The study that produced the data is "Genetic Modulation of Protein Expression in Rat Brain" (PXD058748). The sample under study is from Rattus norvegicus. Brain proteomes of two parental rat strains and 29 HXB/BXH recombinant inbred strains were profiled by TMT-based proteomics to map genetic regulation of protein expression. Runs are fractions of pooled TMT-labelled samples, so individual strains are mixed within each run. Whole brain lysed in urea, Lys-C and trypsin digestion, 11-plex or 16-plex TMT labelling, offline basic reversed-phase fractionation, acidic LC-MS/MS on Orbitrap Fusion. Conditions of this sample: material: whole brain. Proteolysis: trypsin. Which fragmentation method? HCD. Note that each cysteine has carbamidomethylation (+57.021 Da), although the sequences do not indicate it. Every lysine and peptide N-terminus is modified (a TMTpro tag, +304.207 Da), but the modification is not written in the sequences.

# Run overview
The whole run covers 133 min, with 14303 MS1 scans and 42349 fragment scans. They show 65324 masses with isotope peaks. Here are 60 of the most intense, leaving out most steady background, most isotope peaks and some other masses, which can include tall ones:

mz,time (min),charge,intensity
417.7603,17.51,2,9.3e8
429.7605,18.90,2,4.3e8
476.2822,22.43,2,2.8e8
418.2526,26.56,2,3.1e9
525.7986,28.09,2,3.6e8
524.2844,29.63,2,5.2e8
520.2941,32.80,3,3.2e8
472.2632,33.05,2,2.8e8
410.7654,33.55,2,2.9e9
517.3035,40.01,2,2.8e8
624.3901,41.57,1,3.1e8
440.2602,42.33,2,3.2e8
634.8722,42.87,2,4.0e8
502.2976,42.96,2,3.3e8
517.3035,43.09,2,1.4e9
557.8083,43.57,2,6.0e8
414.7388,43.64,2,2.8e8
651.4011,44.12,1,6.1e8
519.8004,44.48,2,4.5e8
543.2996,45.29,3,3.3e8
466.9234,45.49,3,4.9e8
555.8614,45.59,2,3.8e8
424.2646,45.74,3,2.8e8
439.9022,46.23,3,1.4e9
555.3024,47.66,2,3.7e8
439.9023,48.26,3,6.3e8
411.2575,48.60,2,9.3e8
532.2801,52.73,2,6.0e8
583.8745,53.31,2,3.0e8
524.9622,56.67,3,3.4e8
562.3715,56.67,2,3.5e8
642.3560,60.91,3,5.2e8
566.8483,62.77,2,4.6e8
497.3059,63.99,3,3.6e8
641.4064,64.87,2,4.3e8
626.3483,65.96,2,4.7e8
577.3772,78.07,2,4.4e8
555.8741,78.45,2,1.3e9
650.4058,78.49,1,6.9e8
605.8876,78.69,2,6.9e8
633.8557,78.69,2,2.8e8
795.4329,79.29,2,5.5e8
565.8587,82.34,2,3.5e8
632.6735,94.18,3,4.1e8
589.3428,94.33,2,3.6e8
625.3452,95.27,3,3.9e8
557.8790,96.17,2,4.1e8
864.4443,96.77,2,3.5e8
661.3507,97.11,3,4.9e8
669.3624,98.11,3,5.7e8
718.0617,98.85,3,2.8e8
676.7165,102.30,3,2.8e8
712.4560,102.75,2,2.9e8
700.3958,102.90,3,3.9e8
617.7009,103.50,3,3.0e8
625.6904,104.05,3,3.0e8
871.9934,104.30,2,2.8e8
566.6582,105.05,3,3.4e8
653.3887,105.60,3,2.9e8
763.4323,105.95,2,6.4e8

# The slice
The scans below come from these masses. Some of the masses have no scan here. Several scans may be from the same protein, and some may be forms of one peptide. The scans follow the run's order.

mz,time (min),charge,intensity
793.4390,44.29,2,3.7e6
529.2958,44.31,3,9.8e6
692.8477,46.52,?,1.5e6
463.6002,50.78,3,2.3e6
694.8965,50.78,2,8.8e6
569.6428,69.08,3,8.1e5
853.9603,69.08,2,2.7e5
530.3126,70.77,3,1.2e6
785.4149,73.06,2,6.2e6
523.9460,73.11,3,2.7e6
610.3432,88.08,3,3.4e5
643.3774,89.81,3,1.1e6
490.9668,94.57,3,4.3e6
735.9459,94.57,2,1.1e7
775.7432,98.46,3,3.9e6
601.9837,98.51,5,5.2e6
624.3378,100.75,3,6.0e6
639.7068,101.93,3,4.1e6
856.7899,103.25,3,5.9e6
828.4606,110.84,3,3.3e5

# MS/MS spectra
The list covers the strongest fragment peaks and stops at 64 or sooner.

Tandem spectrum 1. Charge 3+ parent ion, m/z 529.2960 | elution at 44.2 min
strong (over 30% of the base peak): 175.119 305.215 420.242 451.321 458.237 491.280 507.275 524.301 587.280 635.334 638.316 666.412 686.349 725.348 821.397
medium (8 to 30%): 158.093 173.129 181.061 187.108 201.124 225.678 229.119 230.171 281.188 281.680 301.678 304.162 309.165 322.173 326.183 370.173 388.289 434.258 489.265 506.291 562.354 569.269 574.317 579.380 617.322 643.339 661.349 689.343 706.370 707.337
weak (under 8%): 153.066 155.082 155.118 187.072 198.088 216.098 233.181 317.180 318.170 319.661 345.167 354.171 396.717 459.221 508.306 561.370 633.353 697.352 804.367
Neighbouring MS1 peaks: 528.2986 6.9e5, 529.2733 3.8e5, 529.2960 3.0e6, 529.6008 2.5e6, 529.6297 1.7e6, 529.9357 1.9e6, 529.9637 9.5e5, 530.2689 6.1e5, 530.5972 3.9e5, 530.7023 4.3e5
Candidate: DSQADVSQK [confident]
Protein: Leucine zipper putative tumor suppressor 3 (Lzts3, Q8K1Q4)
Labelled peaks:
y1 +K 451.32
y2 +Q 579.38
y3 +S 666.41
b1 +D 420.24
b2 +S 507.28
b3 +Q 635.33
b4 +A 706.37
b5 +D 821.40
y2-18 561.37
y2-17 562.35
y2-17^2 281.68
b2-18 489.27
b3-18 617.32
b4-17 689.34
b5-17 804.37
whole tag 305.22

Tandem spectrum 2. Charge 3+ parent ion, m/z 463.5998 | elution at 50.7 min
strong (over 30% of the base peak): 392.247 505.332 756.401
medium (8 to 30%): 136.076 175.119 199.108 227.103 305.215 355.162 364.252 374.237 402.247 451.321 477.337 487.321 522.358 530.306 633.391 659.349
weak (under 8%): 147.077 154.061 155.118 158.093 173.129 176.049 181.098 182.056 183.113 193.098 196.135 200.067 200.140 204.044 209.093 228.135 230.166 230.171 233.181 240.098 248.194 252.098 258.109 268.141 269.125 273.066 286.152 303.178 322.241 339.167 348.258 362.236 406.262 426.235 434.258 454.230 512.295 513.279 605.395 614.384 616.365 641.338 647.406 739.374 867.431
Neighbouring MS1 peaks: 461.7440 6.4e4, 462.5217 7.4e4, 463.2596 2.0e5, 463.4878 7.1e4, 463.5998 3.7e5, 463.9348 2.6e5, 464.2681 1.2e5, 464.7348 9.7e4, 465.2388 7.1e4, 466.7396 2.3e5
Candidate: SIQPEQVQR [confident]
Protein: Proton-coupled zinc antiporter SLC30A9, mitochondrial (Slc30a9, A0A8I5ZUD8)
Labelled peaks:
y1 +R 175.12
y2 +Q 303.18
y3 +V 402.25
y4 +Q 530.31
y5 +E 659.35
y6 +P 756.40
b1 +S 392.25
b2 +I 505.33
b3 +Q 633.39
y1-17 158.09
y2-17 286.15
y4-18 512.30
y4-17 513.28
y5-18 641.34
y6-17 739.37
y7-17 867.43
b2-18 487.32
b3-17 616.37
a1 364.25
a2 477.34
a3 605.40
int. PE-28 199.11
int. QV-28 200.14
int. PE-18 209.09
int. PE 227.10
int. QV 228.14
int. EQ-18 240.10
int. EQ 258.11
int. QPE 355.16
int. PEQV 454.23
whole tag 305.22

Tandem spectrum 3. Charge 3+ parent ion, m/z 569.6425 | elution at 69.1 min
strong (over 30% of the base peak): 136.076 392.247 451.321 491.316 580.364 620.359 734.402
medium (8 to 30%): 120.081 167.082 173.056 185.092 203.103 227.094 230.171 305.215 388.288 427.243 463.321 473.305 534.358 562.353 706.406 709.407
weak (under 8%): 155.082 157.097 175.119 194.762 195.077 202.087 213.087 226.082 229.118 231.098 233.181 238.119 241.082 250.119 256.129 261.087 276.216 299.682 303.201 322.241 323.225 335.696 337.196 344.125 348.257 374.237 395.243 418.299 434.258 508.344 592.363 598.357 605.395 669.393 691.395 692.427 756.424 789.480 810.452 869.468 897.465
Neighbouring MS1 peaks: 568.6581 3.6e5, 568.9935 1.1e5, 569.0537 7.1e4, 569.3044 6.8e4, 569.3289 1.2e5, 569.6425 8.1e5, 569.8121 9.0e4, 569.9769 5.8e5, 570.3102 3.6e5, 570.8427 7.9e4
Candidate: SVENYTEEK [confident]
Protein: BICD cargo adaptor 1 (Bicd1, A0A8I5ZKI9)
Labelled peaks:
y1 +K 451.32
y2 +E 580.36
y3 +E 709.41
y4 +T 810.45
b1 +S 392.25
b2 +V 491.32
b3 +E 620.36
b4 +N 734.40
b5 +Y 897.47
y2-18 562.35
y3-18 691.40
b2-18 473.31
a2 463.32
a3 592.36
a4 706.41
a5 869.47
int. TE-28 203.10
int. TE-18 213.09
int. VE 229.12
int. TE 231.10
imm. Y 136.08
whole tag 305.22

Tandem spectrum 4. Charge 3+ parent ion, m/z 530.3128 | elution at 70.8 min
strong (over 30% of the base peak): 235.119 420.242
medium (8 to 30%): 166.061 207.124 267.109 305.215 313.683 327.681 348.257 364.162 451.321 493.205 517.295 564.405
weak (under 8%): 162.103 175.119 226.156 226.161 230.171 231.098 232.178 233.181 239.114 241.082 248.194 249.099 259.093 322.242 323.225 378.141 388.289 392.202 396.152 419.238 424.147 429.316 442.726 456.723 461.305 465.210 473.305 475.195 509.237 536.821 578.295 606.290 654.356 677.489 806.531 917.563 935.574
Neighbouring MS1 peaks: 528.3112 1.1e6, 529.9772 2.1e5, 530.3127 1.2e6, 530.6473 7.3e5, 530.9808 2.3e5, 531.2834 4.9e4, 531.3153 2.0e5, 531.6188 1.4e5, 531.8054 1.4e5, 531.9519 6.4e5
Candidate: DPHEEILK [confident]
Protein: Centrin 3 (Cetn3, M0RCW6)
Labelled peaks:
y1 +K 451.32
y1^2 226.16
y2 +L 564.41
y3 +I 677.49
y4 +E 806.53
y5 +E 935.57
y6^2 +H 536.82
b1 +D 420.24
b2 +P 517.30
b3 +H 654.36
b3^2 327.68
b4^2 +E 392.20
b5^2 +E 456.72
y5-18 917.56
int. PH-28 207.12
int. EE-28 231.10
int. PH 235.12
int. HE-28 239.11
int. EE-18 241.08
int. HE-18 249.10
int. EE 259.09
int. HE 267.11
int. PHE 364.16
int. HEE-18 378.14
int. HEE 396.15
int. PHEE 493.21
int. HEEI 509.24
int. PHEEI 606.29
whole tag 305.22

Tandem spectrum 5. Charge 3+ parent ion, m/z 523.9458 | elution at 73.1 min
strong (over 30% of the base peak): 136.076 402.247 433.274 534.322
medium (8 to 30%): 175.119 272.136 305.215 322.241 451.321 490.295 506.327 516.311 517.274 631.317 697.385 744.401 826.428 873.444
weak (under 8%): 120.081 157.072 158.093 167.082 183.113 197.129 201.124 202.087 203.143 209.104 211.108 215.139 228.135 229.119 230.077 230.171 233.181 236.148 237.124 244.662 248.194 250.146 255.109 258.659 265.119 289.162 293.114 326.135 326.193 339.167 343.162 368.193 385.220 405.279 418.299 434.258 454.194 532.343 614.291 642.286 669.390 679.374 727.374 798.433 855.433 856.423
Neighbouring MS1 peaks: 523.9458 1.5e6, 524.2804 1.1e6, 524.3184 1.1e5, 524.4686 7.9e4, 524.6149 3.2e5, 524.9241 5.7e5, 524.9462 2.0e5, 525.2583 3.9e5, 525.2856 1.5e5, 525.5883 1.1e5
Candidate: QTYELNDLNR [confident]
Protein: Phospholipid phosphatase-related protein type 4 (Plppr4, Q7TMB7)
Labelled peaks:
y1 +R 175.12
y2 +N 289.16
y3 +L 402.25
y4 +D 517.27
y5 +N 631.32
y6 +L 744.40
y7 +E 873.44
b1 +Q 433.27
b2 +T 534.32
b3 +Y 697.39
b4 +E 826.43
y1-17 158.09
y2-17 272.14
y3-17 385.22
y5-17 614.29
y6-17 727.37
y7-18 855.43
y7-17 856.42
b2-18 516.31
b3-18 679.37
a1 405.28
a2 506.33
a3 669.39
a4 798.43
int. DL-28 201.12
int. LN 228.14
int. DL 229.12
int. ND 230.08
int. TY-28 237.12
int. TY 265.12
int. YE 293.11
int. LND 343.16
imm. Y 136.08
whole tag 305.22

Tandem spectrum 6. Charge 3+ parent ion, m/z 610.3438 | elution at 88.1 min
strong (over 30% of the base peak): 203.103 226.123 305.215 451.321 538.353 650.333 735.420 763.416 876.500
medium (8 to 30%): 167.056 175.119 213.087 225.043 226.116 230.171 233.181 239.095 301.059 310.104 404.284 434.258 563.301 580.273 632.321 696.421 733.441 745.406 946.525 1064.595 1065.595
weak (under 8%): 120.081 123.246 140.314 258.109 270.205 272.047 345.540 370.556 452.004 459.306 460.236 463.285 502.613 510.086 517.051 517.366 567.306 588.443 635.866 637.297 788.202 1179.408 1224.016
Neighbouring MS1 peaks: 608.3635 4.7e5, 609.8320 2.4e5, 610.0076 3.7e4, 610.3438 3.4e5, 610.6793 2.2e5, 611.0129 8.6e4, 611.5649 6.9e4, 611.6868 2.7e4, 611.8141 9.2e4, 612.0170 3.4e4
Candidate: EESLIQESASK [confident]
Protein: a variant or close relative of BICD cargo adaptor 1 (Bicd1, A0A8I5ZKI9)
Labelled peaks:
y1 +K 451.32
y2 +S 538.35
y4 +SA 696.42
b1 +E 434.26
b2 +E 563.30
b3 +S 650.33
b4 +L 763.42
b5 +I 876.50
b3-18 632.32
b4-18 745.41
a4 735.42
whole tag 305.22

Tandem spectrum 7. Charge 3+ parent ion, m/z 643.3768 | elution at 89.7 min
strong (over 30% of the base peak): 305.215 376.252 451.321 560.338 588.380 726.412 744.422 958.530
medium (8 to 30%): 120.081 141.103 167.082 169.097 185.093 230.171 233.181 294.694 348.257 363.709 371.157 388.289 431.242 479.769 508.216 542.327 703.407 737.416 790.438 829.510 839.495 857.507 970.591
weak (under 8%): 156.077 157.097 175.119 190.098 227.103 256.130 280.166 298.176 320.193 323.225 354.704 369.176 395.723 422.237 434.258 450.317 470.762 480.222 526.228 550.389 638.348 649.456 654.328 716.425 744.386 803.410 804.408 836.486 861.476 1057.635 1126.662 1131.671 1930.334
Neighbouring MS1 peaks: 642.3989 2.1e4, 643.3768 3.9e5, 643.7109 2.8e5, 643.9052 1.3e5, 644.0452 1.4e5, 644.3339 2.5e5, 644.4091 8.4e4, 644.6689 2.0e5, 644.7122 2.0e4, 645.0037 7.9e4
Candidate: APSPSLLPASDHK [confident]
Protein: SH3 and multiple ankyrin repeat domains protein 1 (Shank1, Q9WV48)
Labelled peaks:
y1 +K 451.32
y2 +H 588.38
y2^2 294.69
y3 +D 703.41
y4 +S 790.44
y4^2 395.72
y5 +A 861.48
y5^2 431.24
y6 +P 958.53
y6^2 479.77
b1 +A 376.25
b3 +PS 560.34
b5 +PS 744.42
b6 +L 857.51
b7 +L 970.59
y5-18^2 422.24
y6-18^2 470.76
b3-18 542.33
b5-18 726.41
b6-18 839.50
a1 348.26
a5 716.43
a6 829.51
int. PA-28 141.10
int. PS-28 157.10
int. PS-18 167.08
int. PA 169.10
int. PS 185.09
int. PAS 256.13
int. PSL-18 280.17
int. PSL 298.18
int. PSPS 369.18
int. PASD 371.16
int. PASDH 508.22
whole tag 305.22

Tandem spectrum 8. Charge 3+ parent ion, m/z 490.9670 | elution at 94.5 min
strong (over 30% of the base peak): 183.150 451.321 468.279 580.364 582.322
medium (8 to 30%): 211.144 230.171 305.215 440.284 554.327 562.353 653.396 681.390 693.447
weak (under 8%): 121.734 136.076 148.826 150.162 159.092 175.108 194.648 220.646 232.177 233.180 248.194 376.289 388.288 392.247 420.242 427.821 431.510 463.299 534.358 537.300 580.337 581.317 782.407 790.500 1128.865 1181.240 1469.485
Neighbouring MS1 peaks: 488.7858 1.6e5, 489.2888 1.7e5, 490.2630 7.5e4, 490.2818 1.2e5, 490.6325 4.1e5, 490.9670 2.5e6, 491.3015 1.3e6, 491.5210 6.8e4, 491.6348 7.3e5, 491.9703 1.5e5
Candidate: YNVPLEK [confident]
Protein: Alpha-1-inhibitor 3 (A1i3, P14046)
Labelled peaks:
y1 +K 451.32
y2 +E 580.36
y3 +L 693.45
y4 +P 790.50
b1 +Y 468.28
b2 +N 582.32
b3 +V 681.39
y2-18 562.35
a1 440.28
a2 554.33
a3 653.40
int. PL-28 183.15
int. PL 211.14
imm. Y 136.08
whole tag 305.22

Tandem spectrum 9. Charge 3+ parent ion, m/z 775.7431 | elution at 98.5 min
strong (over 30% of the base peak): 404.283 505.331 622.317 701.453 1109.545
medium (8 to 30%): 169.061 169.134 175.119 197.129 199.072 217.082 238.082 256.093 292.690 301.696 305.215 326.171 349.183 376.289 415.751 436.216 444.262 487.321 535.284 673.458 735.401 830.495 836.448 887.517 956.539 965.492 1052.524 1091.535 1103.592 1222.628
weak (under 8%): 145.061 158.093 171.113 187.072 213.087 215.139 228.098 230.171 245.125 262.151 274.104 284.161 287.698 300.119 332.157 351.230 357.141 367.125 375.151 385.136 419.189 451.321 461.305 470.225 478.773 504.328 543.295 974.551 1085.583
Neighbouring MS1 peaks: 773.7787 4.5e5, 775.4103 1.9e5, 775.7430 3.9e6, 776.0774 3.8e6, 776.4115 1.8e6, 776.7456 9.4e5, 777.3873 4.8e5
Candidate: VTPVEGSEIGSETLSVSSSR [confident]
Protein: Phospholipid phosphatase-related protein type 4 (Plppr4, Q7TMB7)
Labelled peaks:
y1 +R 175.12
y2 +S 262.15
y3 +S 349.18
y4 +S 436.22
y5 +V 535.28
y6 +S 622.32
y7 +L 735.40
y8 +T 836.45
y9 +E 965.49
y10 +S 1052.52
y11 +G 1109.55
y12 +I 1222.63
b1 +V 404.28
b2 +T 505.33
b4 +PV 701.45
b5 +E 830.50
b6 +G 887.52
b7 +S 974.55
b8 +E 1103.59
y1-17 158.09
y2-17 245.13
y3-17 332.16
y4-17 419.19
y11-18 1091.54
b2-18 487.32
b7-18 956.54
b8-18 1085.58
a1 376.29
a4 673.46
int. GS 145.06
int. EG-18 169.06
int. PV-28 169.13
int. IG 171.11
int. EG 187.07
int. PV 197.13
int. SE-18 199.07
int. TL 215.14
int. SE 217.08
int. EGS-18 256.09
int. EGS 274.10
int. PVE 326.17
int. GSET 375.15
int. PVEGS 470.23
whole tag 305.22

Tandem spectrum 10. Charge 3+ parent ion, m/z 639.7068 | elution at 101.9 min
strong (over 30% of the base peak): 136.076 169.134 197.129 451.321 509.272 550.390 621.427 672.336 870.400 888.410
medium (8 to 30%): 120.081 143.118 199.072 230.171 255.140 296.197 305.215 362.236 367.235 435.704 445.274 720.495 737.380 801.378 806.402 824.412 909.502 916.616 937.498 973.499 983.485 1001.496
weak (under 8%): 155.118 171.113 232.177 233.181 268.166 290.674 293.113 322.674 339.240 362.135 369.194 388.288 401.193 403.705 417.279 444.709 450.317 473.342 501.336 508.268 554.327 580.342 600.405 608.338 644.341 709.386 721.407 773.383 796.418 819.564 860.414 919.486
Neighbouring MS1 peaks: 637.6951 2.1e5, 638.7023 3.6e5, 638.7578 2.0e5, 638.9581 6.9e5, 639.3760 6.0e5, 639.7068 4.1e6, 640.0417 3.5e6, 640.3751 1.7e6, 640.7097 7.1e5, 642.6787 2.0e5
Candidate: GM[+15.9949]YESLPVVAVK [confident]
Protein: Alpha-1-inhibitor 3 (A1i3, P14046)
Labelled peaks:
y1 +K 451.32
y2 +V 550.39
y3 +A 621.43
y4 +V 720.50
y5 +V 819.56
y6 +P 916.62
b1 +G 362.24
b2 +M[+15.9949] 509.27
b3 +Y 672.34
b4 +E 801.38
b5 +S 888.41
b6 +L 1001.50
b2-64 445.27
b3-64 608.34
b4-64 737.38
b5-64 824.41
b5-18 870.40
b6-64 937.50
b6-18 983.49
a3 644.34
a4 773.38
a5 860.41
a6 973.50
int. VA-28 143.12
int. PV-28 169.13
int. VA 171.11
int. PV 197.13
int. YE 293.11
int. PVV 296.20
int. PVVA 367.24
imm. Y 136.08
whole tag 305.22

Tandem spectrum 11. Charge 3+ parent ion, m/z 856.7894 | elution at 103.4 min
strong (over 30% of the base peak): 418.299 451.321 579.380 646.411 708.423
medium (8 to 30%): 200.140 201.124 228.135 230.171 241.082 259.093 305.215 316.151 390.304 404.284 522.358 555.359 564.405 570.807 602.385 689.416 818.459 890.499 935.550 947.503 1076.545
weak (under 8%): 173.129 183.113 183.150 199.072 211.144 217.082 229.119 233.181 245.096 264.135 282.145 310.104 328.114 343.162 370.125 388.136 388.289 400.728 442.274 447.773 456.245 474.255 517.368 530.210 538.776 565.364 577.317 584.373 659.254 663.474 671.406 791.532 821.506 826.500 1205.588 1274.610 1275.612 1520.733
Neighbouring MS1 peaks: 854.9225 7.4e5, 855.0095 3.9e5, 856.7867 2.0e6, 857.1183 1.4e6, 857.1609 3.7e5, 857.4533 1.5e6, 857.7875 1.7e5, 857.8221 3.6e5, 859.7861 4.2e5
Candidate: LPSSEEEESLDINIEGAK [confident]
Protein: Alpha-1-inhibitor 3 (A1i3, P14046) (or a close relative)
Labelled peaks:
y1 +K 451.32
y2 +A 522.36
y3 +G 579.38
y4 +E 708.42
y5 +I 821.51
y6 +N 935.55
b1 +L 418.30
b3 +PS 602.39
b4 +S 689.42
b5 +E 818.46
b6 +E 947.50
b7 +E 1076.55
b8 +E 1205.59
b11 +SLD 1520.73
b3-18 584.37
b4-18 671.41
b9-18 1274.61
a1 390.30
int. SL-28 173.13
int. SL-18 183.11
int. SE-18 199.07
int. IN-28 200.14
int. SL 201.12
int. SE 217.08
int. IN 228.14
int. LD 229.12
int. EE-18 241.08
int. EE 259.09
int. SLD 316.15
int. DIN 343.16
int. EEE-18 370.13
int. EEE 388.14
int. LDIN 456.25
int. PSSEE 530.21
int. PSSEEE 659.25
whole tag 305.22
b9-18 M+1 1275.61

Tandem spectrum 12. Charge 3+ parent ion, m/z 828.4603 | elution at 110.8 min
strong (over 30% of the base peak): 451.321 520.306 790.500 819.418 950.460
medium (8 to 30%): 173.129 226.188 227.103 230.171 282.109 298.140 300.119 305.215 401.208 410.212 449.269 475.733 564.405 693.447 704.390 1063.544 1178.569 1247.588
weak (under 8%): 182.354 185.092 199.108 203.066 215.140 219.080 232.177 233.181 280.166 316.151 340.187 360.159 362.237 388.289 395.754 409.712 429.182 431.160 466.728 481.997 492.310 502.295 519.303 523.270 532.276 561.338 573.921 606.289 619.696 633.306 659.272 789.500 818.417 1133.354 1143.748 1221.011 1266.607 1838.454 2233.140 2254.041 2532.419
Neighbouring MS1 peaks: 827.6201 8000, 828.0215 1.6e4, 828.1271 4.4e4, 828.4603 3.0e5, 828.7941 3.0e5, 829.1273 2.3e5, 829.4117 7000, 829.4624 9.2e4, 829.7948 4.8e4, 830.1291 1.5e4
Candidate: GSAPSDMLDSLTTIPELK [confident]
Protein: FERM domain containing kindlin 3 (Fermt3, B2GVB9)
Labelled peaks:
y1 +K 451.32
y2 +L 564.41
y3 +E 693.45
y4 +P 790.50
y4^2 395.75
b1 +G 362.24
b2 +S 449.27
b3 +A 520.31
b5 +PS 704.39
b6 +D 819.42
b7 +M 950.46
b8 +L 1063.54
b9 +D 1178.57
b3-18 502.30
b10-18 1247.59
a3 492.31
int. PS 185.09
int. PE-28 199.11
int. SD 203.07
int. LT 215.14
int. PE 227.10
int. PSD-18 282.11
int. LDS-18 298.14
int. PSD 300.12
int. LDS 316.15
int. IPE 340.19
int. DML 360.16
int. PSDM 431.16
int. PSDMLD 659.27
whole tag 305.22

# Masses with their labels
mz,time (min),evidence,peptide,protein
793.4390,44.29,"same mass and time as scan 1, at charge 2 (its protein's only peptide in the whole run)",DSQADVSQK,Lzts3 (rests on one peptide)
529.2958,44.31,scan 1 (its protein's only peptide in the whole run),DSQADVSQK,Lzts3 (rests on one peptide)
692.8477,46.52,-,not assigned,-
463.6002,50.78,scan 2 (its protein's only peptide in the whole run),SIQPEQVQR,Slc30a9 (rests on one peptide)
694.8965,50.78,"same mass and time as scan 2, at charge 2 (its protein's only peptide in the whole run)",SIQPEQVQR,Slc30a9 (rests on one peptide)
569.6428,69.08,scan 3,SVENYTEEK,Bicd1
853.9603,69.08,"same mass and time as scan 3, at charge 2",SVENYTEEK,Bicd1
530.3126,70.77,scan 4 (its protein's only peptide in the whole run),DPHEEILK,Cetn3 (rests on one peptide)
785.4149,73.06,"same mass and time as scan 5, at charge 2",QTYELNDLNR,Plppr4
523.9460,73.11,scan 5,QTYELNDLNR,Plppr4
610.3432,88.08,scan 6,EESLIQESASK,a variant or close relative of Bicd1
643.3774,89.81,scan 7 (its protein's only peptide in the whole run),APSPSLLPASDHK,Shank1 (rests on one peptide)
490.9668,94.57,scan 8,YNVPLEK,A1i3
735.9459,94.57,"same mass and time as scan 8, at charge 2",YNVPLEK,A1i3
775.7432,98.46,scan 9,VTPVEGSEIGSETLSVSSSR,Plppr4
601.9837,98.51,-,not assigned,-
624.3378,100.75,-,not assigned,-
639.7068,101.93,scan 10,GM[+15.9949]YESLPVVAVK,A1i3
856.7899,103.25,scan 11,LPSSEEEESLDINIEGAK,A1i3 (or a close relative)
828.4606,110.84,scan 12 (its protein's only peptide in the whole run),GSAPSDMLDSLTTIPELK,Fermt3 (rests on one peptide)

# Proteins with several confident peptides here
- Scans 3 and 6: 2 peptides of BICD cargo adaptor 1 (Bicd1, A0A8I5ZKI9) or of its close relatives.
- Scans 5 and 9: 2 peptides of Phospholipid phosphatase-related protein type 4 (Plppr4, Q7TMB7). These scans cover residues 662-671 and 708-727 of its 766 residues.
- Scans 8, 10 and 11: 3 peptides of Alpha-1-inhibitor 3 (A1i3, P14046). These scans cover residues 94-111, 701-712 and 1333-1339 of its 1477 residues. 1 of the peptides could also come from a close relative.